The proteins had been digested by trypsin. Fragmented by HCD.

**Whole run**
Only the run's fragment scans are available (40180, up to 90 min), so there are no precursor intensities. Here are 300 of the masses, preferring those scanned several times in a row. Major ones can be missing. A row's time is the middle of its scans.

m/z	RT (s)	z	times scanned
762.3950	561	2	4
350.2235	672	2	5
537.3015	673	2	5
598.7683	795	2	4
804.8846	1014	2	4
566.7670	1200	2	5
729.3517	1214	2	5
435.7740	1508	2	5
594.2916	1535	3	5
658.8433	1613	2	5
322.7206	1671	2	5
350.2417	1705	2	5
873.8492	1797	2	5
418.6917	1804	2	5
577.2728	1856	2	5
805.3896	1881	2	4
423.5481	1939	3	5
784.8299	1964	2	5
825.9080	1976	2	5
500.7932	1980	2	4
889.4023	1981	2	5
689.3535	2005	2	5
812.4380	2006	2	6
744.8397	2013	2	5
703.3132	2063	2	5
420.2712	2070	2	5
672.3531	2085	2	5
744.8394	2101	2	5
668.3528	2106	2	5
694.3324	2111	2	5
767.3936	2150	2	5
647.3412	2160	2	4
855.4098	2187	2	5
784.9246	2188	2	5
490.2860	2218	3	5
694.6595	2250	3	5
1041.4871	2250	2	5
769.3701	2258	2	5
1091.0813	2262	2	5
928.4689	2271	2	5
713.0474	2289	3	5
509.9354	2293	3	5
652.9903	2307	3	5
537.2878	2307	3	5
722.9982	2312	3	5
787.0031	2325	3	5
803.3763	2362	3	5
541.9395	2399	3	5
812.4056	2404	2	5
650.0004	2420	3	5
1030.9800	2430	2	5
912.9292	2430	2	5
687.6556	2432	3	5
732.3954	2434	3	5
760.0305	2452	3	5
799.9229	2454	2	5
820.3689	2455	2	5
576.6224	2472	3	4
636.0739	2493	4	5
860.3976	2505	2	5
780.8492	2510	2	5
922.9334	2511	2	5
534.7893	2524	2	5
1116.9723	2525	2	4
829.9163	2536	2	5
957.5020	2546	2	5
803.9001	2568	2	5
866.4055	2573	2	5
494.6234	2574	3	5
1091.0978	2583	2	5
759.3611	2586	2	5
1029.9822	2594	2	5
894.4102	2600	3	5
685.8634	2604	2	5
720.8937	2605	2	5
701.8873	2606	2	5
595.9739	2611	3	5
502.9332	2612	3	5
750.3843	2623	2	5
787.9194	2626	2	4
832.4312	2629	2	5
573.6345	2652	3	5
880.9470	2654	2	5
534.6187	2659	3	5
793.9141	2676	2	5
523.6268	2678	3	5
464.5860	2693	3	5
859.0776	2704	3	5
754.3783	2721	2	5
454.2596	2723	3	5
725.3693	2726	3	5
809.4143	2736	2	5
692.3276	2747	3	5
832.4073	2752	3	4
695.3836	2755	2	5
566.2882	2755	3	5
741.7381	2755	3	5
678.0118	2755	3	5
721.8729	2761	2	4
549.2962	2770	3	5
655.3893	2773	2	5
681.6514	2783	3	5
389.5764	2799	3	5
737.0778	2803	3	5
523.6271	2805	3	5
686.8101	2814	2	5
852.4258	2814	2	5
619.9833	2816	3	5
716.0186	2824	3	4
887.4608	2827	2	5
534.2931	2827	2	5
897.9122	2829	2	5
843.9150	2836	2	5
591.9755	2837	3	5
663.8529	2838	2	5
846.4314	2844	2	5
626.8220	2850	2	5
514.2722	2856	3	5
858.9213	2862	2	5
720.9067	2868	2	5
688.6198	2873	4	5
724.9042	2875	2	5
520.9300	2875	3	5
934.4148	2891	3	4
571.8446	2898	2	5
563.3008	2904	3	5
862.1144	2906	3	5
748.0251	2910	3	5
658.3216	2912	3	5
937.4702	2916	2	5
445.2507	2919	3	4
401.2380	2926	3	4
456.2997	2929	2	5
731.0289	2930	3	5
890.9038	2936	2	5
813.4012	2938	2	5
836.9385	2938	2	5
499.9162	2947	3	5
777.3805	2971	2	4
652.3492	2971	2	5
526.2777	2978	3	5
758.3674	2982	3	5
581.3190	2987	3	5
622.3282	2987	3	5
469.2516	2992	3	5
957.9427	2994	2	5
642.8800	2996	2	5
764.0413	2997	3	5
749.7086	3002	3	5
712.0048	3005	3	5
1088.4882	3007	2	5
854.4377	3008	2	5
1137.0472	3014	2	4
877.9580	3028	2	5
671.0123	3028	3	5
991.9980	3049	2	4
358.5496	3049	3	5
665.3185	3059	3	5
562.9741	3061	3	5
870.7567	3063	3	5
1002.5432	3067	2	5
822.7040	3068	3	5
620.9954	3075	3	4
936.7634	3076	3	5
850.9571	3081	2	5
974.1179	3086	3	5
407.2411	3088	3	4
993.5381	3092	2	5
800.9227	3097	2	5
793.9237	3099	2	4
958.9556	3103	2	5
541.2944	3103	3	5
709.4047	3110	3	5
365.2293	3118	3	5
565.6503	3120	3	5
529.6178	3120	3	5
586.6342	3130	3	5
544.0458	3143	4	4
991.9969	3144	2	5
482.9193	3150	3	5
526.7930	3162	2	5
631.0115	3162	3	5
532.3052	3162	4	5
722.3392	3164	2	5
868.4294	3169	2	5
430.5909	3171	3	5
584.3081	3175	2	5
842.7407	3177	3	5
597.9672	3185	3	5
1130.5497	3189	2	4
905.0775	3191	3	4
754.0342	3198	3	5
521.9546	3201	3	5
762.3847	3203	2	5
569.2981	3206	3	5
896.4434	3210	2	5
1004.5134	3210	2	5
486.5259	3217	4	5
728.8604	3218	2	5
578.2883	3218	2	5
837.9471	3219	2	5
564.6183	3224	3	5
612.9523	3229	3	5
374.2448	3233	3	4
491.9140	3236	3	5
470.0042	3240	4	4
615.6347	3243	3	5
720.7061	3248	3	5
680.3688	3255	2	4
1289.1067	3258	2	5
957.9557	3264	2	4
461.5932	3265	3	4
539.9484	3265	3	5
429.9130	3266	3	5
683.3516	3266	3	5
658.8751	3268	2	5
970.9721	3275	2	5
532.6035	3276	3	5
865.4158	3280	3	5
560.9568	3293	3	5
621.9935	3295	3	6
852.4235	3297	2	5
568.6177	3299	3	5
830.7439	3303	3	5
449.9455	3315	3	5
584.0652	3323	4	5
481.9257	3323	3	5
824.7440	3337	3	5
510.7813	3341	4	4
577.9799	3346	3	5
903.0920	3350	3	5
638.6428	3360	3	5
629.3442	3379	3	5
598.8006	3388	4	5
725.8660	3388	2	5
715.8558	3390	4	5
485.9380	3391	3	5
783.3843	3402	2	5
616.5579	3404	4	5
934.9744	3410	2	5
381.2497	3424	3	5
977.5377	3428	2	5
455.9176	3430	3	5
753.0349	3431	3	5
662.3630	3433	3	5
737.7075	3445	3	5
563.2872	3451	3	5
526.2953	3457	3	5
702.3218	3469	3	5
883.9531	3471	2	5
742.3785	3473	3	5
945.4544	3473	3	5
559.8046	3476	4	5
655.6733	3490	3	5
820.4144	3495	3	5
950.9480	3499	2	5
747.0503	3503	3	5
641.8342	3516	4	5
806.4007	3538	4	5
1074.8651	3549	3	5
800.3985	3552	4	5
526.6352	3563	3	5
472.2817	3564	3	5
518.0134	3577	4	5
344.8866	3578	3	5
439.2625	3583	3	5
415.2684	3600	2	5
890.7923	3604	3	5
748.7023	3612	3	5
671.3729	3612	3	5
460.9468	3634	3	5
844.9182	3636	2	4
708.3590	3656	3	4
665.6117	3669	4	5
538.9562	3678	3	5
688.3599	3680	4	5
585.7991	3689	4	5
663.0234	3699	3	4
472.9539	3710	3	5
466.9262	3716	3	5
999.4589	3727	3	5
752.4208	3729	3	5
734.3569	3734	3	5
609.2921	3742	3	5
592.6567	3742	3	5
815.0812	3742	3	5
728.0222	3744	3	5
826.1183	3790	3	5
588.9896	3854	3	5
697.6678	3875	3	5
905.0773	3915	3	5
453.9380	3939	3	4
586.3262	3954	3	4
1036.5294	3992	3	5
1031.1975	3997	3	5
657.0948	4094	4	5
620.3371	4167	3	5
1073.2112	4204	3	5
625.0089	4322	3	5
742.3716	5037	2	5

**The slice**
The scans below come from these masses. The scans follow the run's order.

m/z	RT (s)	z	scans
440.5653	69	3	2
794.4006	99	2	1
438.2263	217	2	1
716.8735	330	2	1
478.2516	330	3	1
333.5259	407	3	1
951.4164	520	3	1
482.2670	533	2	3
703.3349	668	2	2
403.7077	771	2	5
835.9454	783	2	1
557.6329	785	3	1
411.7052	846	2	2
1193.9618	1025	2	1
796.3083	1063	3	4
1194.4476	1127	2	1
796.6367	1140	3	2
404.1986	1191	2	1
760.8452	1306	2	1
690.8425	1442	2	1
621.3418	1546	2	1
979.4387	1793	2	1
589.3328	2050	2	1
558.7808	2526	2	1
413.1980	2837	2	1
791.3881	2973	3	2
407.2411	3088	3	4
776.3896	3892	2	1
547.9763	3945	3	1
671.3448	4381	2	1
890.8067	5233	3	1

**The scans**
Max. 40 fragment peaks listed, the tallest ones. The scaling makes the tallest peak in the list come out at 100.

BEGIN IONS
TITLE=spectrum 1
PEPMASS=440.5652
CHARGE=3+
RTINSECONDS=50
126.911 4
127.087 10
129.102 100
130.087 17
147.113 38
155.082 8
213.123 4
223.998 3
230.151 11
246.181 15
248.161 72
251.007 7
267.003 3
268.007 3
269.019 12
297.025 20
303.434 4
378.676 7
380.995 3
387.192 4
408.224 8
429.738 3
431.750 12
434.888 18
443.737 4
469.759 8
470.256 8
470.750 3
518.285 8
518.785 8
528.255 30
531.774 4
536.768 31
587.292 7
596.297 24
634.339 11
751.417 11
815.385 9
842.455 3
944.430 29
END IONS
Sequence: KEERETIADTK
Confidence in the match: confident
Fragment assignments: 129.102 (y(1)-H2O); 130.087 (y(1)-NH3); 147.113 (y(1)); 230.151 (a(2)); 248.161 (y(2)); 378.676 (b(6)-NH3(2+)); 387.192 (b(3)); 434.888 (precursor-NH3(3+)); 443.737 (b(7)(2+)); 528.255 (b(9)-NH3(2+)); 531.774 (y(9)(2+)); 536.768 (b(9)(2+)); 587.292 (b(10)(2+)); 596.297 (y(10)(2+))

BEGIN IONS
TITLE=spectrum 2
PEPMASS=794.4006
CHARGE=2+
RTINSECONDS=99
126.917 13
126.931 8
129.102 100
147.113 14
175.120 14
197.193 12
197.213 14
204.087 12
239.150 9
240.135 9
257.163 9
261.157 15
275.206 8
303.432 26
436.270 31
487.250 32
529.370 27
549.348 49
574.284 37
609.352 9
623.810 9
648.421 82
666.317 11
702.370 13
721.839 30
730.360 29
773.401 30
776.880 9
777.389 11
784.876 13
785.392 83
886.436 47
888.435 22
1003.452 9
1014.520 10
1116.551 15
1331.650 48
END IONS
Sequence: KQSQLDDAKSPEGGK
Confidence in the match: confident
Fragment assignments: 129.102 (y(1)-H2O); 147.113 (y(1)); 239.150 (b(2)-H2O); 240.135 (b(2)-NH3); 257.163 (b(2)); 261.157 (y(3)); 487.250 (y(5)); 574.284 (y(6)); 666.317 (y(13)(2+)); 702.370 (y(7)); 721.839 (y(14)-NH3(2+)); 730.360 (y(14)(2+)); 773.401 (y(8)); 785.392 (precursor-H2O(2+)); 886.436 (b(8)); 888.435 (y(9)); 1003.452 (y(10)); 1014.520 (b(9)); 1116.551 (y(11)); 1331.650 (y(13))

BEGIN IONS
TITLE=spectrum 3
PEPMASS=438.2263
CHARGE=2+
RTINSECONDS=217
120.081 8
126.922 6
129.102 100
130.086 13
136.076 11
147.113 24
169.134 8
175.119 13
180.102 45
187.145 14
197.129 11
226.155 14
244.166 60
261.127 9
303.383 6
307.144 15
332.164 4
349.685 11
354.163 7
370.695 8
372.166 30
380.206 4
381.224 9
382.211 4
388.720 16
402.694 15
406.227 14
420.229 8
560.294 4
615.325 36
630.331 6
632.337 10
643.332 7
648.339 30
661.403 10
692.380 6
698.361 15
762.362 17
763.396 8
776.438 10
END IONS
Sequence: LM(ox)AYHPK
Confidence in the match: confident
Fragment assignments: 129.102 (y(1)-H2O); 130.086 (y(1)-NH3); 136.076 (immonium Y); 147.113 (y(1)); 197.129 (b(2)-CH4SO); 226.155 (y(2)-H2O); 244.166 (y(2)); 261.127 (b(2)); 332.164 (b(3)); 372.166 (AYH internal); 381.224 (y(3)); 406.227 (precursor-CH4SO(2+)); 615.325 (y(5)); 698.361 (y(6)-CH4SO); 762.362 (y(6))

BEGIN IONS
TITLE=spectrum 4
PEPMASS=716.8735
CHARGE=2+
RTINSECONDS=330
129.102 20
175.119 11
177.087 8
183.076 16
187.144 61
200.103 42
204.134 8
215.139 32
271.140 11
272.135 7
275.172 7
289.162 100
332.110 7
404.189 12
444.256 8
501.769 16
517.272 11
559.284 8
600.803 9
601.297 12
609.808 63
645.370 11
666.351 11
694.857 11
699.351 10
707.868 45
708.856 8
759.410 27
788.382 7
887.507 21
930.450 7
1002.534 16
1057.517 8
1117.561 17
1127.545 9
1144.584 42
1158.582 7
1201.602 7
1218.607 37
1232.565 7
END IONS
Sequence: TLTDDKNKLDNR
Confidence in the match: confident
Fragment assignments: 175.119 (y(1)); 187.144 (a(2)); 215.139 (b(2)); 272.135 (y(2)-NH3); 289.162 (y(2)); 332.110 (TDD internal); 404.189 (y(3)); 444.256 (y(7)(2+)); 501.769 (y(8)(2+)); 517.272 (y(4)); 559.284 (y(9)(2+)); 600.803 (y(10)-H2O(2+)); 601.297 (y(10)-NH3(2+)); 609.808 (y(10)(2+)); 645.370 (y(5)); 666.351 (y(11)(2+)); 707.868 (precursor-H2O(2+)); 759.410 (y(6)); 788.382 (b(7)); 887.507 (y(7)); 1002.534 (y(8)); 1117.561 (y(9)); 1144.584 (b(10)); 1218.607 (y(10))

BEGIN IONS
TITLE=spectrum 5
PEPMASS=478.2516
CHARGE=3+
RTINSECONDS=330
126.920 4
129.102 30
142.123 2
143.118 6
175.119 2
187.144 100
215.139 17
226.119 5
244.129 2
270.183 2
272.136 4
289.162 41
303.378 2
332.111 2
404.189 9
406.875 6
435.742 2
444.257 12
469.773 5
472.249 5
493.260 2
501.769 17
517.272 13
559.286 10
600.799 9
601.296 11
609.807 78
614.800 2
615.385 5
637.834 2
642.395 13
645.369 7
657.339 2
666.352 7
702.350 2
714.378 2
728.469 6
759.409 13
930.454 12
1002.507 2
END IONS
The same neutral mass as scan 4, at another charge and at about the same time. Shared peaks include scan 4's y(4), y(5), y(6), y(7)(2+), y(8)(2+), y(9)(2+), y(10)(2+) and y(11)(2+).
Sequence: TLTDDKNKLDNR
Confidence in the match: confident
Fragment assignments: 175.119 (y(1)); 187.144 (a(2)); 215.139 (b(2)); 244.129 (DK internal); 272.136 (y(2)-NH3); 289.162 (y(2)); 332.111 (TDD internal); 404.189 (y(3)); 406.875 (y(10)(3+)); 435.742 (y(7)-NH3(2+)); 444.257 (y(7)(2+)); 472.249 (precursor-H2O(3+)); 493.260 (y(8)-NH3(2+)); 501.769 (y(8)(2+)); 517.272 (y(4)); 559.286 (y(9)(2+)); 600.799 (y(10)-H2O(2+)); 601.296 (y(10)-NH3(2+)); 609.807 (y(10)(2+)); 645.369 (y(5)); 657.339 (y(11)-H2O(2+)); 666.352 (y(11)(2+)); 759.409 (y(6))

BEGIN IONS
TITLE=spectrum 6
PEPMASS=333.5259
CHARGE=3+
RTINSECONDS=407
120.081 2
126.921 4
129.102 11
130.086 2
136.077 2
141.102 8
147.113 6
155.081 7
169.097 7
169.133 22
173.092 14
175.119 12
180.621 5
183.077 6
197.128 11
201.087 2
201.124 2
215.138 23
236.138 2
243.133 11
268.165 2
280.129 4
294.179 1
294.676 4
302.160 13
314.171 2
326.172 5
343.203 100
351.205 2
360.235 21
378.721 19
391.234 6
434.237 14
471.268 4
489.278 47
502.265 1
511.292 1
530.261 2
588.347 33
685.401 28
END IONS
Sequence: IEAPVEGKR
Confidence in the match: confident
Fragment assignments: 141.102 (AP-CO internal); 169.097 (AP internal); 169.133 (PV-CO internal); 173.092 (EA-CO internal); 175.119 (y(1)); 180.621 (y(3)(2+)); 183.077 (EA-H2O internal); 197.128 (PV internal); 201.087 (EA internal); 215.138 (a(2)); 236.138 (y(4)-H2O(2+)); 243.133 (b(2)); 268.165 (APV internal); 294.676 (y(5)(2+)); 314.171 (b(3)); 326.172 (PVE internal); 343.203 (y(6)(2+)); 360.235 (y(3)); 378.721 (y(7)(2+)); 434.237 (y(8)-H2O(2+)); 471.268 (y(4)-H2O); 489.278 (y(4)); 588.347 (y(5)); 685.401 (y(6))

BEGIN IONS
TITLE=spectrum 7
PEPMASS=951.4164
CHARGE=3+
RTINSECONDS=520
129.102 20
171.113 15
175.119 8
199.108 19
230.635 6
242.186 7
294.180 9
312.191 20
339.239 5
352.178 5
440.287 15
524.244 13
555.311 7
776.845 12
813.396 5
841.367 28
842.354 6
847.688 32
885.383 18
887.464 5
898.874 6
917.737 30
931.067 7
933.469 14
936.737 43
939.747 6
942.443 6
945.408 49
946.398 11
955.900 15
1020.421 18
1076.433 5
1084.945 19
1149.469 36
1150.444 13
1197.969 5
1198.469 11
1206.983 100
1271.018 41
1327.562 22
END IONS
Sequence: TPLKDEEENDETSSTESGAENERER
Confidence in the match: confident
Fragment assignments: 171.113 (a(2)); 175.119 (y(1)); 199.108 (b(2)); 230.635 (y(3)(2+)); 242.186 (LK internal); 294.180 (b(3)-H2O); 312.191 (b(3)); 339.239 (PLK internal); 352.178 (y(5)(2+)); 440.287 (b(4)); 524.244 (y(9)(2+)); 555.311 (b(5)); 776.845 (y(14)(2+)); 813.396 (b(7)); 841.367 (y(15)(2+)); 847.688 (y(22)(3+)); 885.383 (y(23)(3+)); 898.874 (y(16)(2+)); 917.737 (y(24)(3+)); 942.443 (b(8)); 945.408 (precursor-H2O(3+)); 955.900 (y(17)(2+)); 1020.421 (y(18)(2+)); 1076.433 (y(19)-NH3(2+)); 1084.945 (y(19)(2+)); 1149.469 (y(20)(2+)); 1197.969 (y(21)-H2O(2+)); 1198.469 (y(21)-NH3(2+)); 1206.983 (y(21)(2+)); 1271.018 (y(22)(2+)); 1327.562 (y(23)(2+))

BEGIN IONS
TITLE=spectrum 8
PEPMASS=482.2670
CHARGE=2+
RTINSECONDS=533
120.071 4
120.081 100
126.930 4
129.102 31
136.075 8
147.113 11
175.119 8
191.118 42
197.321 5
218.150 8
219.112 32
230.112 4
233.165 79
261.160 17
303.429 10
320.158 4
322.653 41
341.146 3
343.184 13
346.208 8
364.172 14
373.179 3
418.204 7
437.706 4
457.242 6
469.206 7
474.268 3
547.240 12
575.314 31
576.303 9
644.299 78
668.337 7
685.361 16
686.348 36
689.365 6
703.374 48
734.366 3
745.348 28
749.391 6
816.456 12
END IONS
Sequence: FLQTQQAK
Confidence in the match: confident
Fragment assignments: 120.081 (immonium F); 129.102 (y(1)-H2O); 147.113 (y(1)); 218.150 (y(2)); 230.112 (QT internal); 233.165 (a(2)); 261.160 (b(2)); 343.184 (y(6)-H2O(2+)); 346.208 (y(3)); 457.242 (y(4)-NH3); 474.268 (y(4)); 575.314 (y(5)); 685.361 (y(6)-H2O); 686.348 (y(6)-NH3); 703.374 (y(6)); 816.456 (y(7))

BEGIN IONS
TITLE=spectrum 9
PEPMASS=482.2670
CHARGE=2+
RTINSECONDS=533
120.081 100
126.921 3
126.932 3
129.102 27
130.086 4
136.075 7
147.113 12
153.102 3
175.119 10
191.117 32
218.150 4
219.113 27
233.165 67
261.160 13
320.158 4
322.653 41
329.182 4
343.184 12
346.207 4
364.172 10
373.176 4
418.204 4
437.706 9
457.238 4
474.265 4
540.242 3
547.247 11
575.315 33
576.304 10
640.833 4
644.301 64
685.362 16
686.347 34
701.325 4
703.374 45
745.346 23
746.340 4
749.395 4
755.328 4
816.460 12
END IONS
Same precursor as scan 8 and at about the same time. Recurring here: that scan's b(2), y(1), y(2), y(3), y(4), y(5), y(6) and y(7).
Sequence: FLQTQQAK
Confidence in the match: confident
Fragment assignments: 120.081 (immonium F); 129.102 (y(1)-H2O); 130.086 (y(1)-NH3); 147.113 (y(1)); 218.150 (y(2)); 233.165 (a(2)); 261.160 (b(2)); 329.182 (y(3)-NH3); 343.184 (y(6)-H2O(2+)); 346.207 (y(3)); 457.238 (y(4)-NH3); 474.265 (y(4)); 575.315 (y(5)); 685.362 (y(6)-H2O); 686.347 (y(6)-NH3); 703.374 (y(6)); 816.460 (y(7))

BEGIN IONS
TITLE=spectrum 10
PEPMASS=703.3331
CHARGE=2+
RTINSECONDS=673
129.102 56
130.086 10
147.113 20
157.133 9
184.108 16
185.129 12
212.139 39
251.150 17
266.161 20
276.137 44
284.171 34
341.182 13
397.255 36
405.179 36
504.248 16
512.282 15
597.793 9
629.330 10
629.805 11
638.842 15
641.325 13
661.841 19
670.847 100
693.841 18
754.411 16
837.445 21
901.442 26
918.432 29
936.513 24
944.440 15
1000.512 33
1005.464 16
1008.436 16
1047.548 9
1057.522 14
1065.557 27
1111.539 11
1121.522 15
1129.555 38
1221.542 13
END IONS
Sequence: IASESPEQTGVC(cam)K
Confidence in the match: fairly confident
Fragment assignments: 129.102 (y(1)-H2O); 130.086 (y(1)-NH3); 147.113 (y(1)); 157.133 (a(2)); 185.129 (b(2)); 918.432 (y(8)); 1005.464 (y(9)); 1221.542 (y(11))
Apparently also in the isolation window: M(ox)KEVM(ox)LEDLHK (2+, m/z 702.85): 276.137 (b(2)); 284.171 (y(2)); 397.255 (y(3)); 405.179 (b(3)); 504.248 (b(4)); 512.282 (y(4)); 641.325 (y(5)); 754.411 (y(6)); 901.442 (y(7)); 1000.512 (y(8)); 1008.436 (b(8)); 1121.522 (b(9)); 1129.555 (y(9))

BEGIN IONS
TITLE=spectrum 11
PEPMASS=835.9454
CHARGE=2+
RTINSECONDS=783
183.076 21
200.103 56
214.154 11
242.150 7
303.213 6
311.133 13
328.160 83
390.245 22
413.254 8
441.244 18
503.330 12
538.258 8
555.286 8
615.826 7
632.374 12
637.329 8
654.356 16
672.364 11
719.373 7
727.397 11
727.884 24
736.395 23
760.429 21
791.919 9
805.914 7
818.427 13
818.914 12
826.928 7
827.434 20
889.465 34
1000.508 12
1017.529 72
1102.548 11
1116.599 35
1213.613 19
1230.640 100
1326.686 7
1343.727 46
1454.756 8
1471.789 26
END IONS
Sequence: AQQINVQEQEISRK
Confidence in the match: confident
Fragment assignments: 183.076 (b(2)-NH3); 200.103 (b(2)); 214.154 (QI-CO internal); 242.150 (QI internal); 303.213 (y(2)); 311.133 (b(3)-NH3); 328.160 (b(3)); 390.245 (y(3)); 441.244 (b(4)); 503.330 (y(4)); 538.258 (b(5)-NH3); 555.286 (b(5)); 615.826 (y(10)(2+)); 632.374 (y(5)); 637.329 (b(6)-NH3); 654.356 (b(6)); 672.364 (y(11)(2+)); 727.397 (y(12)-H2O(2+)); 727.884 (y(12)-NH3(2+)); 736.395 (y(12)(2+)); 760.429 (y(6)); 791.919 (y(13)-NH3(2+)); 827.434 (precursor-NH3(2+)); 889.465 (y(7)); 1000.508 (y(8)-NH3); 1017.529 (y(8)); 1116.599 (y(9)); 1213.613 (y(10)-NH3); 1230.640 (y(10)); 1326.686 (y(11)-NH3); 1343.727 (y(11)); 1454.756 (y(12)-NH3); 1471.789 (y(12))

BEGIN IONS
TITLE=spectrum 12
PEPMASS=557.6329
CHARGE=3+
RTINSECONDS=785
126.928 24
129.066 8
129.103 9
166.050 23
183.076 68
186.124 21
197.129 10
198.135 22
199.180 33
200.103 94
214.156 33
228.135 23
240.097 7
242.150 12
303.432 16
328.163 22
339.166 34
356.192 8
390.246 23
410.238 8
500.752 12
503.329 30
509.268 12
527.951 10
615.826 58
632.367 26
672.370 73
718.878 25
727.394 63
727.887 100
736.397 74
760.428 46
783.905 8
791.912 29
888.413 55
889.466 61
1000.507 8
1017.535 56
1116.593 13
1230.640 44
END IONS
The same neutral mass as scan 11, at another charge and at about the same time. The peaks in common include scan 11's y(6), y(7), y(8), y(9), y(10), y(10)(2+), y(11)(2+) and y(12)(2+).
Sequence: AQQINVQEQEISRK
Confidence in the match: confident
Fragment assignments: 129.103 (y(1)-H2O); 183.076 (b(2)-NH3); 200.103 (b(2)); 214.156 (QI-CO internal); 228.135 (IN internal); 242.150 (QI internal); 328.163 (b(3)); 356.192 (QIN internal); 390.246 (y(3)); 500.752 (y(8)-NH3(2+)); 503.329 (y(4)); 509.268 (y(8)(2+)); 615.826 (y(10)(2+)); 632.367 (y(5)); 672.370 (y(11)(2+)); 727.394 (y(12)-H2O(2+)); 727.887 (y(12)-NH3(2+)); 736.397 (y(12)(2+)); 760.428 (y(6)); 791.912 (y(13)-NH3(2+)); 889.466 (y(7)); 1000.507 (y(8)-NH3); 1017.535 (y(8)); 1116.593 (y(9)); 1230.640 (y(10))

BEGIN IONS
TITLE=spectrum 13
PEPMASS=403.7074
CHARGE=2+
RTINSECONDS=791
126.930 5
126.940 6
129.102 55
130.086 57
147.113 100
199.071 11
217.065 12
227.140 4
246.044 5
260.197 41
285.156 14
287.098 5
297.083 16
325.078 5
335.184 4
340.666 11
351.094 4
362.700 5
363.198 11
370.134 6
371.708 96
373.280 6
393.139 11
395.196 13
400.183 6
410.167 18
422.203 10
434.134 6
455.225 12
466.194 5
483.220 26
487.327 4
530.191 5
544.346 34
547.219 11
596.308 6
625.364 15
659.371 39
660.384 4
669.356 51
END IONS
Sequence: M(ox)DGNLLK
Confidence in the match: confident
Fragment assignments: 129.102 (y(1)-H2O); 130.086 (y(1)-NH3); 147.113 (y(1)); 199.071 (b(2)-CH4SO); 260.197 (y(2)); 285.156 (GNL internal); 287.098 (DGN internal); 370.134 (b(4)-CH4SO); 371.708 (precursor-CH4SO(2+)); 373.280 (y(3)); 395.196 (precursor-NH3(2+)); 400.183 (DGNL internal); 434.134 (b(4)); 483.220 (b(5)-CH4SO); 487.327 (y(4)); 530.191 (b(5)-NH3); 544.346 (y(5)); 547.219 (b(5)); 596.308 (b(6)-CH4SO); 659.371 (y(6))

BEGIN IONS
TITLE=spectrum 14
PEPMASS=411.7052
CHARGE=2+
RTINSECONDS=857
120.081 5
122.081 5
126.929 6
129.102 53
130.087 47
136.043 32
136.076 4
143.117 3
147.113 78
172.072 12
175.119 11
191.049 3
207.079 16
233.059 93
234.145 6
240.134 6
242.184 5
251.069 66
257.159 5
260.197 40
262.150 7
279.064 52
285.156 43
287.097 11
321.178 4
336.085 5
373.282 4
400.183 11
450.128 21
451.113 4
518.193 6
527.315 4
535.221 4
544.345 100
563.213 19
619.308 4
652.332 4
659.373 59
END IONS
Relative to scan 13, the neutral mass is about 16.00 Da heavier. Recurring here: that scan's y(1), y(2), y(3), y(5) and y(6). Moved by the same mass: that scan's b(4) to 450.128, b(5) to 563.213.
Sequence: M(diox)DGNLLK
Confidence in the match: fairly confident
Fragment assignments: 129.102 (y(1)-H2O); 130.087 (y(1)-NH3); 136.043 (a(1)); 147.113 (y(1)); 172.072 (GN internal); 242.184 (y(2)-H2O); 251.069 (a(2)); 260.197 (y(2)); 279.064 (b(2)); 285.156 (GNL internal); 287.097 (DGN internal); 336.085 (b(3)); 373.282 (y(3)); 400.183 (DGNL internal); 450.128 (b(4)); 527.315 (y(5)-NH3); 535.221 (a(5)); 544.345 (y(5)); 563.213 (b(5)); 659.373 (y(6))

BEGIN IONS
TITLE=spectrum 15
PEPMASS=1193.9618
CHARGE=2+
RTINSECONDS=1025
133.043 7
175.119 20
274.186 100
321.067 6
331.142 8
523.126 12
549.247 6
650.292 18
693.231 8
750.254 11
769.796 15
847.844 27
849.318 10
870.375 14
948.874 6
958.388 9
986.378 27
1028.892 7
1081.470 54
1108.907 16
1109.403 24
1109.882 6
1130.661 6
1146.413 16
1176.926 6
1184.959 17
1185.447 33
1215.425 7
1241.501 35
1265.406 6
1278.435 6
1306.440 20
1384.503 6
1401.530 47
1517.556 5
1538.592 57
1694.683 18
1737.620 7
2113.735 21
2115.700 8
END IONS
Sequence: AVC(cam)C(cam)SDGVHC(cam)C(cam)PNGYTC(cam)DVR
Confidence in the match: confident
Fragment assignments: 133.043 (immonium C(cam)); 175.119 (y(1)); 274.186 (y(2)); 321.067 (C(cam)C(cam) internal); 331.142 (b(3)); 523.126 (C(cam)C(cam)SD internal); 549.247 (y(4)); 650.292 (y(5)); 693.231 (b(6)); 750.254 (b(7)); 769.796 (y(12)(2+)); 847.844 (y(14)(2+)); 849.318 (b(8)); 870.375 (y(7)); 948.874 (y(16)(2+)); 958.388 (a(9)); 986.378 (b(9)); 1028.892 (y(17)(2+)); 1081.470 (y(9)); 1108.907 (y(18)(2+)); 1109.403 (y(18)(2+) 13C); 1146.413 (b(10)); 1184.959 (precursor-H2O(2+)); 1185.447 (precursor-NH3(2+)); 1241.501 (y(10)); 1306.440 (b(11)); 1384.503 (y(11)-NH3); 1401.530 (y(11)); 1538.592 (y(12)); 1694.683 (y(14)); 1737.620 (b(15)); 2113.735 (b(18))

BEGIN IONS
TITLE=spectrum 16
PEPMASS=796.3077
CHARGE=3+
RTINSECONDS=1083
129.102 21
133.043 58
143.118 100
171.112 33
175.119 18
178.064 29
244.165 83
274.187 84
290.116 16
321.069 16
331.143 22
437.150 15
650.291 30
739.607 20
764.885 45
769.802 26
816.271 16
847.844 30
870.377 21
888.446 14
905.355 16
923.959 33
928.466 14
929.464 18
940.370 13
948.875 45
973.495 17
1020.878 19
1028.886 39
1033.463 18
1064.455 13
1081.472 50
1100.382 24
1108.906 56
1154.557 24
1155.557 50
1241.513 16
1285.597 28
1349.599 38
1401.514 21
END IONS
The same neutral mass as scan 15, at another charge. The peaks in common include scan 15's y(7), y(9), y(10), y(12)(2+), y(14)(2+), y(16)(2+), y(17)(2+) and y(18)(2+).
Sequence: AVC(cam)C(cam)SDGVHC(cam)C(cam)PNGYTC(cam)DVR
Confidence in the match: confident
Fragment assignments: 133.043 (immonium C(cam)); 143.118 (a(2)); 171.112 (b(2)); 175.119 (y(1)); 274.187 (y(2)); 321.069 (C(cam)C(cam) internal); 331.143 (b(3)); 650.291 (y(5)); 739.607 (y(18)(3+)); 769.802 (y(12)(2+)); 847.844 (y(14)(2+)); 870.377 (y(7)); 905.355 (y(15)(2+)); 940.370 (y(16)-NH3(2+)); 948.875 (y(16)(2+)); 1028.886 (y(17)(2+)); 1064.455 (y(9)-NH3); 1081.472 (y(9)); 1100.382 (y(18)-NH3(2+)); 1108.906 (y(18)(2+)); 1241.513 (y(10))

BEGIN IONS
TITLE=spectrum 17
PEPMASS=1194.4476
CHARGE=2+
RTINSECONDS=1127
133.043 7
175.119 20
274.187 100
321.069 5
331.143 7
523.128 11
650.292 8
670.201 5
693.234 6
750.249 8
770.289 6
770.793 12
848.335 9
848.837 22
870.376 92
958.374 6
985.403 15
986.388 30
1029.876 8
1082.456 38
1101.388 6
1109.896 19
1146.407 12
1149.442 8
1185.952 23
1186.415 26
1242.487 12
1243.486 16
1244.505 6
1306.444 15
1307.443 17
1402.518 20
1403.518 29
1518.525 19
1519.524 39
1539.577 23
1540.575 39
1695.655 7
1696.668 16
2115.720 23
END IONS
Relative to scan 15, this peptide measures about 0.97 Da heavier. The peaks in common include scan 15's b(7), b(9), b(10), b(11), y(1), y(2), y(5) and y(7). Moved by the same mass, divided by the ion's charge: that scan's y(9) to 1082.456, y(10) to 1242.487, y(11) to 1402.518, y(12) to 1539.577, y(12)(2+) to 770.289.
Sequence: AVC(cam)C(cam)SDGVHC(cam)C(cam)PN(deam)GYTC(cam)DVR
Confidence in the match: confident
Fragment assignments: 133.043 (immonium C(cam)); 175.119 (y(1)); 274.187 (y(2)); 321.069 (C(cam)C(cam) internal); 331.143 (b(3)); 523.128 (C(cam)C(cam)SD internal); 650.292 (y(5)); 693.234 (b(6)); 750.249 (b(7)); 770.289 (y(12)(2+)); 770.793 (y(12)(2+) 13C); 848.335 (y(14)(2+)); 870.376 (y(7)); 985.403 (y(8)); 986.388 (b(9)); 1082.456 (y(9)); 1146.407 (b(10)); 1242.487 (y(10)); 1243.486 (y(10) 13C); 1306.444 (b(11)); 1307.443 (b(11) 13C); 1402.518 (y(11)); 1403.518 (y(11) 13C); 1518.525 (b(13)); 1539.577 (y(12)); 1540.575 (y(12) 13C); 1695.655 (y(14))

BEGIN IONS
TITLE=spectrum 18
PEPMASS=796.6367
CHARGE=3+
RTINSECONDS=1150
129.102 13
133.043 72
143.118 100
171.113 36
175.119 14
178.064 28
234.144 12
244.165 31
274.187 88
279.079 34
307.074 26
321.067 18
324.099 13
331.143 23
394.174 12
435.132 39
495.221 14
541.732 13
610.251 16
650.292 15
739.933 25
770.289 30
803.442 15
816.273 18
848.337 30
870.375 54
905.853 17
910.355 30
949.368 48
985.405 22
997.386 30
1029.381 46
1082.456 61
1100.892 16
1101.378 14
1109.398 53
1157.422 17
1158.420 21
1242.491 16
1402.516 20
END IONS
The same neutral mass as scan 17, in a different charge state and at about the same time. Recurring here: scan 17's y(5), y(7), y(8), y(9), y(10), y(11), y(12)(2+) and y(14)(2+).
Sequence: AVC(cam)C(cam)SDGVHC(cam)C(cam)PN(deam)GYTC(cam)DVR
Confidence in the match: confident
Fragment assignments: 133.043 (immonium C(cam)); 143.118 (a(2)); 171.113 (b(2)); 175.119 (y(1)); 274.187 (y(2)); 321.067 (C(cam)C(cam) internal); 331.143 (b(3)); 541.732 (y(9)(2+)); 650.292 (y(5)); 739.933 (y(18)(3+)); 770.289 (y(12)(2+)); 848.337 (y(14)(2+)); 870.375 (y(7)); 905.853 (y(15)(2+)); 949.368 (y(16)(2+)); 985.405 (y(8)); 1029.381 (y(17)(2+)); 1082.456 (y(9)); 1100.892 (y(18)-NH3(2+)); 1109.398 (y(18)(2+)); 1242.491 (y(10)); 1402.516 (y(11))

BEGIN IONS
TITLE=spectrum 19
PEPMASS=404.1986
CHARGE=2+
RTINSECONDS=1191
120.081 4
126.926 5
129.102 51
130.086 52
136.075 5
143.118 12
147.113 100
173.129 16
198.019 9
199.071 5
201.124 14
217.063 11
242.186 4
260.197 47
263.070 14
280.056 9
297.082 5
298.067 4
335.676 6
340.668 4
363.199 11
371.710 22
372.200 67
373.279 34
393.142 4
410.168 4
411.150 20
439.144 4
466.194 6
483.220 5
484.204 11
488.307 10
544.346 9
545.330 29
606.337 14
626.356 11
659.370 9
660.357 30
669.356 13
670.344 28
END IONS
Against scan 13, the neutral mass is about 0.98 Da heavier. The peaks in common include scan 13's y(1), y(2) and y(3). Shifted by that mass: that scan's y(4) to 488.307, y(5) to 545.330, y(6) to 660.357.
Sequence: M(ox)DGN(deam)LLK
Confidence in the match: confident
Fragment assignments: 129.102 (y(1)-H2O); 130.086 (y(1)-NH3); 147.113 (y(1)); 199.071 (b(2)-CH4SO); 242.186 (y(2)-H2O); 260.197 (y(2)); 263.070 (b(2)); 372.200 (precursor-CH4SO(2+)); 373.279 (y(3)); 484.204 (b(5)-CH4SO); 488.307 (y(4)); 545.330 (y(5)); 660.357 (y(6))

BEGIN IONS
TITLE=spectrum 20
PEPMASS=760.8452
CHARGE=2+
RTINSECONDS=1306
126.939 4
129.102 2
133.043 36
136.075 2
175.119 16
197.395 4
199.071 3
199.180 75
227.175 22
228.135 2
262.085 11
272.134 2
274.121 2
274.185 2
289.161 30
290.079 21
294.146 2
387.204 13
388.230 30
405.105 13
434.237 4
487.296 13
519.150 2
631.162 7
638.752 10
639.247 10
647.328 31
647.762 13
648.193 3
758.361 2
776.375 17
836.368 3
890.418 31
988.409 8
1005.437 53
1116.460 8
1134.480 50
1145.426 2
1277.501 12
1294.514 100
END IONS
Sequence: LIC(cam)EDNEC(cam)VVNR
Confidence in the match: confident
Fragment assignments: 133.043 (immonium C(cam)); 175.119 (y(1)); 199.180 (a(2)); 227.175 (b(2)); 262.085 (C(cam)E-CO internal); 272.134 (y(2)-NH3); 274.121 (IC(cam) internal); 289.161 (y(2)); 290.079 (C(cam)E internal); 387.204 (b(3)); 388.230 (y(3)); 405.105 (C(cam)ED internal); 487.296 (y(4)); 519.150 (C(cam)EDN internal); 638.752 (y(10)-H2O(2+)); 639.247 (y(10)-NH3(2+)); 647.328 (y(5)); 647.762 (y(10)(2+)); 758.361 (y(6)-H2O); 776.375 (y(6)); 890.418 (y(7)); 988.409 (y(8)-NH3); 1005.437 (y(8)); 1116.460 (y(9)-H2O); 1134.480 (y(9)); 1277.501 (y(10)-NH3); 1294.514 (y(10))

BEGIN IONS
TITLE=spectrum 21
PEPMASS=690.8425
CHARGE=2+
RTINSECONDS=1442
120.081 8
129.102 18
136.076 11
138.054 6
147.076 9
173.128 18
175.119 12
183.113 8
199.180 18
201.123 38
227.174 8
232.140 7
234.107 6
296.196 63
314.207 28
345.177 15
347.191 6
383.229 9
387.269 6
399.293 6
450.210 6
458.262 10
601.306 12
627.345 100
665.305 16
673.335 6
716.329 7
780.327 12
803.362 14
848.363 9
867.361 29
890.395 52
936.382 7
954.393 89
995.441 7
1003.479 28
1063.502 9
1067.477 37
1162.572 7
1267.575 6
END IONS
Sequence: ISIISSDSQAM(ox)GR
Confidence in the match: confident
Fragment assignments: 173.128 (a(2)); 175.119 (y(1)); 183.113 (b(2)-H2O); 199.180 (II-CO internal); 201.123 (b(2)); 227.174 (II internal); 232.140 (y(2)); 296.196 (b(3)-H2O); 314.207 (b(3)); 450.210 (y(4)); 601.306 (y(6)-CH4SO); 665.305 (y(6)); 716.329 (y(7)-CH4SO); 780.327 (y(7)); 803.362 (y(8)-CH4SO); 867.361 (y(8)); 890.395 (y(9)-CH4SO); 936.382 (y(9)-H2O); 954.393 (y(9)); 1003.479 (y(10)-CH4SO); 1067.477 (y(10))

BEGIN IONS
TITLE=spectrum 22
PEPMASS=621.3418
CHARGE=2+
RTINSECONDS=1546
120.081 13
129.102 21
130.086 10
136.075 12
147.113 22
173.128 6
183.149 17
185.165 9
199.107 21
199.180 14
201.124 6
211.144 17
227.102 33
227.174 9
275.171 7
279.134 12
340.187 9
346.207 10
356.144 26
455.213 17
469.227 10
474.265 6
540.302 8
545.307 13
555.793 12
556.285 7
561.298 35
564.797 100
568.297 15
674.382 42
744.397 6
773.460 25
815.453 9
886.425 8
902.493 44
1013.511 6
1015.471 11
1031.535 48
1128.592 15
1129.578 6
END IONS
Sequence: LPEEVLSQAQK
Confidence in the match: confident
Fragment assignments: 129.102 (y(1)-H2O); 130.086 (y(1)-NH3); 147.113 (y(1)); 173.128 (LS-CO internal); 183.149 (a(2)); 199.107 (PE-CO internal); 201.124 (LS internal); 211.144 (b(2)); 227.102 (PE internal); 275.171 (y(2)); 340.187 (b(3)); 346.207 (y(3)); 356.144 (PEE internal); 455.213 (PEEV internal); 469.227 (b(4)); 474.265 (y(4)); 540.302 (a(5)); 555.793 (y(10)-H2O(2+)); 556.285 (y(10)-NH3(2+)); 561.298 (y(5)); 564.797 (y(10)(2+)); 568.297 (b(5)); 674.382 (y(6)); 902.493 (y(8)); 1031.535 (y(9)); 1128.592 (y(10))

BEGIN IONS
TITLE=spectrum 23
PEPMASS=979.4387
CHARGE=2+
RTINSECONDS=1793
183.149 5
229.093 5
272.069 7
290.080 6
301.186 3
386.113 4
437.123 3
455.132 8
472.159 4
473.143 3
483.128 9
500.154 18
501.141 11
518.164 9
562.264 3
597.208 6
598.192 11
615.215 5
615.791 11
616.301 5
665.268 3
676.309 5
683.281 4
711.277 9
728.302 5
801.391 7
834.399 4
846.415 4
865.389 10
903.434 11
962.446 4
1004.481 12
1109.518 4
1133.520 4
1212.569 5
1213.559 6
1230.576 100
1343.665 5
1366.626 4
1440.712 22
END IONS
Sequence: EC(cam)NNPLPETGGLNC(cam)TGPK
Confidence in the match: confident
Fragment assignments: 229.093 (NN internal); 272.069 (b(2)-H2O); 290.080 (b(2)); 301.186 (y(3)); 386.113 (b(3)-H2O); 500.154 (b(4)-H2O); 501.141 (b(4)-NH3); 518.164 (b(4)); 562.264 (y(5)); 597.208 (b(5)-H2O); 598.192 (b(5)-NH3); 615.215 (b(5)); 615.791 (y(12)(2+)); 676.309 (y(6)); 711.277 (b(6)-NH3); 728.302 (b(6)); 846.415 (y(8)); 903.434 (y(9)); 1004.481 (y(10)); 1133.520 (y(11)); 1212.569 (y(12)-H2O); 1213.559 (y(12)-NH3); 1230.576 (y(12)); 1343.665 (y(13)); 1440.712 (y(14))

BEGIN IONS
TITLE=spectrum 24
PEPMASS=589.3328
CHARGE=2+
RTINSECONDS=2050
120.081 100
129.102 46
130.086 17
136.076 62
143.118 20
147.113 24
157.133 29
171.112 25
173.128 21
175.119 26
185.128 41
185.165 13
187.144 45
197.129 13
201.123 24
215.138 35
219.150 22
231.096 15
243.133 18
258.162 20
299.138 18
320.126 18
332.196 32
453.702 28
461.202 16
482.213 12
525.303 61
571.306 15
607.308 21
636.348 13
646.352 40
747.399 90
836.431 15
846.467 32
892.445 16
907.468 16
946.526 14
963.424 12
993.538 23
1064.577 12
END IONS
Sequence: IAFVTGGGTGLGK
Confidence in the match: confident
Fragment assignments: 120.081 (immonium F); 129.102 (y(1)-H2O); 130.086 (y(1)-NH3); 147.113 (y(1)); 157.133 (a(2)); 185.128 (b(2)); 332.196 (b(3)); 646.352 (b(7)); 747.399 (y(9)); 846.467 (y(10)); 993.538 (y(11)); 1064.577 (y(12))

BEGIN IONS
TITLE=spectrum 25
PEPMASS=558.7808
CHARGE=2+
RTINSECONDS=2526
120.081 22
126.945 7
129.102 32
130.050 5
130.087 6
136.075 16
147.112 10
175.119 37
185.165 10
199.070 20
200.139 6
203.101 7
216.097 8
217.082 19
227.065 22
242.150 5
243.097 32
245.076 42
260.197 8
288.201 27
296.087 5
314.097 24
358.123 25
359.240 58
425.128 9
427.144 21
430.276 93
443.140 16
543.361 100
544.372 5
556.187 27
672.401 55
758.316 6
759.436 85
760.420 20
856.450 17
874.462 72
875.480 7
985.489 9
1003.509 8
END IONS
Sequence: (ac)-AEDSELAAIR
Confidence in the match: confident
Fragment assignments: 175.119 (y(1)); 199.070 (SE-H2O internal); 217.082 (SE internal); 227.065 (ED-H2O internal); 243.097 (b(2)); 245.076 (ED internal); 288.201 (y(2)); 358.123 (b(3)); 359.240 (y(3)); 427.144 (b(4)-H2O); 430.276 (y(4)); 543.361 (y(5)); 556.187 (b(5)-H2O); 672.401 (y(6)); 758.316 (b(7)); 759.436 (y(7)); 856.450 (y(8)-H2O); 874.462 (y(8)); 985.489 (y(9)-H2O); 1003.509 (y(9))

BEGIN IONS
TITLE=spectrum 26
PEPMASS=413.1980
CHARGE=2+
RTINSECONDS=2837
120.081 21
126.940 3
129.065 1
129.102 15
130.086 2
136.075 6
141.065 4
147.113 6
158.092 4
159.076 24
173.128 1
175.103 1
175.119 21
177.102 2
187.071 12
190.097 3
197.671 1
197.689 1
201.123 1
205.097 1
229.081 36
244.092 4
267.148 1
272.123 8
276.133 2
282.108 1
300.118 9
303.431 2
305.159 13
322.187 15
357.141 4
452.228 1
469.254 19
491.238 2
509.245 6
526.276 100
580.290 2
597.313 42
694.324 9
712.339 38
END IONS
Sequence: (ac)-ADAGFFR
Confidence in the match: confident
Fragment assignments: 120.081 (immonium F); 129.065 (AG internal); 158.092 (y(1)-NH3); 159.076 (DA-CO internal); 175.119 (y(1)); 177.102 (GF-CO internal); 187.071 (DA internal); 205.097 (GF internal); 229.081 (b(2)); 244.092 (DAG internal); 272.123 (a(3)); 276.133 (AGF internal); 282.108 (b(3)-H2O); 300.118 (b(3)); 305.159 (y(2)-NH3); 322.187 (y(2)); 357.141 (b(4)); 452.228 (y(3)-NH3); 469.254 (y(3)); 509.245 (y(4)-NH3); 526.276 (y(4)); 580.290 (y(5)-NH3); 597.313 (y(5)); 694.324 (y(6)-H2O); 712.339 (y(6))

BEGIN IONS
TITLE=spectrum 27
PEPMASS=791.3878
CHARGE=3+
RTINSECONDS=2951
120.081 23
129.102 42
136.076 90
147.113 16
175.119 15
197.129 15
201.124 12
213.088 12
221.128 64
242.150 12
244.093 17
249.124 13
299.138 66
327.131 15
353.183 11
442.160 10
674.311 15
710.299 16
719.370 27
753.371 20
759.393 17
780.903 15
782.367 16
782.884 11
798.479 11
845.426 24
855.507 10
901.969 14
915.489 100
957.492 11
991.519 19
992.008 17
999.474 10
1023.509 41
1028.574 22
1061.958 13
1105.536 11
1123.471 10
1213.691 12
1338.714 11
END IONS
Sequence: YYDQLEAM(ox)EGKLPVSESQIR
Confidence in the match: confident
Fragment assignments: 136.076 (immonium Y); 175.119 (y(1)); 197.129 (PV internal); 242.150 (QL internal); 244.093 (DQ internal); 299.138 (a(2)); 327.131 (b(2)); 442.160 (b(3)); 719.370 (y(6)); 780.903 (y(14)(2+)); 845.426 (y(15)(2+)); 901.969 (y(16)(2+)); 915.489 (y(8)); 957.492 (y(17)-NH3(2+)); 1023.509 (y(18)(2+)); 1028.574 (y(9)); 1213.691 (y(11))

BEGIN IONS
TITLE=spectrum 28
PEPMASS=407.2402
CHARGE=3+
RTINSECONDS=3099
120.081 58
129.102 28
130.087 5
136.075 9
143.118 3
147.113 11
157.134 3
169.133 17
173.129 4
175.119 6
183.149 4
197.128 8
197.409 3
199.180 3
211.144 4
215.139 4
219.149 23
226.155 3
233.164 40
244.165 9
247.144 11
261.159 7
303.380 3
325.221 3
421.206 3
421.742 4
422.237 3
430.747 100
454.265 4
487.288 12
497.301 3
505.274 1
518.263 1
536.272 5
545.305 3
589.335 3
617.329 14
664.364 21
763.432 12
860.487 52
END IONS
Sequence: VFIPVKEYPK
Confidence in the match: confident
Fragment assignments: 120.081 (immonium F); 129.102 (y(1)-H2O); 130.087 (y(1)-NH3); 136.075 (immonium Y); 147.113 (y(1)); 169.133 (PV-CO internal); 183.149 (IP-CO internal); 197.128 (PV internal); 211.144 (IP internal); 219.149 (a(2)); 226.155 (y(2)-H2O); 233.164 (FI-CO internal); 244.165 (y(2)); 247.144 (b(2)); 261.159 (FI internal); 325.221 (PVK internal); 421.206 (KEY internal); 421.742 (y(7)-H2O(2+)); 422.237 (y(7)-NH3(2+)); 430.747 (y(7)(2+)); 454.265 (PVKE internal); 487.288 (y(8)(2+)); 518.263 (y(4)-H2O); 536.272 (y(4)); 617.329 (PVKEY internal); 664.364 (y(5)); 763.432 (y(6)); 860.487 (y(7))

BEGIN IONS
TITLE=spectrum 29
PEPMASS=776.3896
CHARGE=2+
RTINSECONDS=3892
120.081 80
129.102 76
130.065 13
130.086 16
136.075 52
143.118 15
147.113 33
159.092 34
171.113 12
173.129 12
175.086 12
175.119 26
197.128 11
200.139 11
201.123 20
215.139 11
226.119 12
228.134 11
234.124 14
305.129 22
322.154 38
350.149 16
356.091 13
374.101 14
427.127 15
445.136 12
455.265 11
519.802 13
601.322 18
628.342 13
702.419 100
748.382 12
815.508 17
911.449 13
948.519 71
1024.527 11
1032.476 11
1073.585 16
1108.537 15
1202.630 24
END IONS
Sequence: WYEEELPPFLTK
Confidence in the match: fairly confident
Fragment assignments: 120.081 (immonium F); 129.102 (y(1)-H2O); 130.086 (y(1)-NH3); 136.075 (immonium Y); 147.113 (y(1)); 159.092 (immonium W); 197.128 (LT-H2O internal); 215.139 (LT internal); 322.154 (a(2)); 350.149 (b(2)); 455.265 (LPPF internal); 702.419 (y(6)); 815.508 (y(7)); 1073.585 (y(9)); 1202.630 (y(10))

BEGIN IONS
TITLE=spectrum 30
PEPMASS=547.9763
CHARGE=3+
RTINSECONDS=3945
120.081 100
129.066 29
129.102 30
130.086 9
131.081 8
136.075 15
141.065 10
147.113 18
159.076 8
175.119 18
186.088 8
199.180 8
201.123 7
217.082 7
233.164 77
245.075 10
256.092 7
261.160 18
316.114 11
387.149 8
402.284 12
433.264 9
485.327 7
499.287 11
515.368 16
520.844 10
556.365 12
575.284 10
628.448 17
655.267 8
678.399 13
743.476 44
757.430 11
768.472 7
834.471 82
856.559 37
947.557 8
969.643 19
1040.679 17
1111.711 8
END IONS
Sequence: GAGTDEAALIDILVKR
Confidence in the match: confident
Fragment assignments: 129.066 (b(2)); 175.119 (y(1)); 186.088 (b(3)); 316.114 (DEA internal); 387.149 (DEAA internal); 402.284 (y(3)); 485.327 (y(8)(2+)); 515.368 (y(4)); 520.844 (y(9)(2+)); 556.365 (y(10)(2+)); 628.448 (y(5)); 655.267 (b(8)-H2O); 678.399 (y(12)(2+)); 743.476 (y(6)); 757.430 (y(14)(2+)); 856.559 (y(7)); 969.643 (y(8)); 1040.679 (y(9)); 1111.711 (y(10))

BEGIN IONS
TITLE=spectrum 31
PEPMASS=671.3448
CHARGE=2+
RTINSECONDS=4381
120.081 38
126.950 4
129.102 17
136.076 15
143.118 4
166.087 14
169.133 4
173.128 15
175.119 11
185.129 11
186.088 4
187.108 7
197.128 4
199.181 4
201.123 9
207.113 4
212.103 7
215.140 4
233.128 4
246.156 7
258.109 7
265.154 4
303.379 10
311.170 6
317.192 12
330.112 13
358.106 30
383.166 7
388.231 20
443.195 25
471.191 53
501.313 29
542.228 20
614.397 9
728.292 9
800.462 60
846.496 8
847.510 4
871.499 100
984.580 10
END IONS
Sequence: C(pyrocam)DVIAEGIIAAAR
Confidence in the match: leaning
Fragment assignments: 175.119 (y(1)); 185.129 (IA internal); 246.156 (y(2)); 258.109 (AEG internal); 317.192 (y(3)); 330.112 (a(3)); 358.106 (b(3)); 388.231 (y(4)); 443.195 (a(4)); 471.191 (b(4)); 501.313 (y(5)); 542.228 (b(5)); 614.397 (y(6)); 728.292 (b(7)); 800.462 (y(8)); 871.499 (y(9)); 984.580 (y(10))

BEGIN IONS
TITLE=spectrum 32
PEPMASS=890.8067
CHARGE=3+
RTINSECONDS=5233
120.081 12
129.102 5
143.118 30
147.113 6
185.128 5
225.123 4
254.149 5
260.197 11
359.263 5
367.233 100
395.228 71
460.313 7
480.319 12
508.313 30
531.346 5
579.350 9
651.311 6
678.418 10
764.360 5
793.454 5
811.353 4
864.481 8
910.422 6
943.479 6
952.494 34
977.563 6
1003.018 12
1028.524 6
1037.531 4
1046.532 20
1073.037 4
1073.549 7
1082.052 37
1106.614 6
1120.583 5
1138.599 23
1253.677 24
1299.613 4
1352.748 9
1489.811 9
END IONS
Sequence: (pyro)-QLGIIASTPTSEHVFELADFATVLK
Confidence in the match: confident
Fragment assignments: 120.081 (immonium F); 129.102 (y(1)-H2O); 147.113 (y(1)); 185.128 (IA internal); 225.123 (b(2)); 254.149 (a(3)); 260.197 (y(2)); 359.263 (y(3)); 367.233 (a(4)); 395.228 (b(4)); 460.313 (y(4)); 480.319 (a(5)); 508.313 (b(5)); 531.346 (y(5)); 579.350 (b(6)); 651.311 (PTSEHV internal); 678.418 (y(6)); 864.481 (b(9)); 943.479 (y(17)-H2O(2+)); 952.494 (y(17)(2+)); 977.563 (y(9)); 1003.018 (y(18)(2+)); 1037.531 (y(19)-H2O(2+)); 1046.532 (y(19)(2+)); 1073.037 (y(20)-H2O(2+)); 1082.052 (y(20)(2+)); 1106.614 (y(10)); 1138.599 (y(21)(2+)); 1253.677 (y(11)); 1352.748 (y(12)); 1489.811 (y(13))

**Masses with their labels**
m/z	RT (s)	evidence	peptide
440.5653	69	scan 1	KEERETIADTK
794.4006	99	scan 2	KQSQLDDAKSPEGGK
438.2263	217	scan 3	LM(ox)AYHPK
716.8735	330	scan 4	TLTDDKNKLDNR
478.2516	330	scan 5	TLTDDKNKLDNR
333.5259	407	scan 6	IEAPVEGKR
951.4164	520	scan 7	TPLKDEEENDETSSTESGAENERER
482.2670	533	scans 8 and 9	FLQTQQAK
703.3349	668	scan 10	IASESPEQTGVC(cam)K
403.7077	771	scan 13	M(ox)DGNLLK
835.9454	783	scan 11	AQQINVQEQEISRK
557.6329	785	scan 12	AQQINVQEQEISRK
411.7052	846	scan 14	M(diox)DGNLLK
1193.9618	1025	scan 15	AVC(cam)C(cam)SDGVHC(cam)C(cam)PNGYTC(cam)DVR
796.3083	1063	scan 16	AVC(cam)C(cam)SDGVHC(cam)C(cam)PNGYTC(cam)DVR
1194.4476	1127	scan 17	AVC(cam)C(cam)SDGVHC(cam)C(cam)PN(deam)GYTC(cam)DVR
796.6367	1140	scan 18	AVC(cam)C(cam)SDGVHC(cam)C(cam)PN(deam)GYTC(cam)DVR
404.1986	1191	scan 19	M(ox)DGN(deam)LLK
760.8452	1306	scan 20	LIC(cam)EDNEC(cam)VVNR
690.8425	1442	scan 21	ISIISSDSQAM(ox)GR
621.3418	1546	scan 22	LPEEVLSQAQK
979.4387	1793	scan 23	EC(cam)NNPLPETGGLNC(cam)TGPK
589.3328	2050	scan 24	IAFVTGGGTGLGK
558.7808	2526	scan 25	(ac)-AEDSELAAIR
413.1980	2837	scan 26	(ac)-ADAGFFR
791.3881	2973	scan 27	YYDQLEAM(ox)EGKLPVSESQIR
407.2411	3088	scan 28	VFIPVKEYPK
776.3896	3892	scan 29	WYEEELPPFLTK
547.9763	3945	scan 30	GAGTDEAALIDILVKR
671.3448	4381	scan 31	C(pyrocam)DVIAEGIIAAAR (uncertain)
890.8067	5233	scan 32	(pyro)-QLGIIASTPTSEHVFELADFATVLK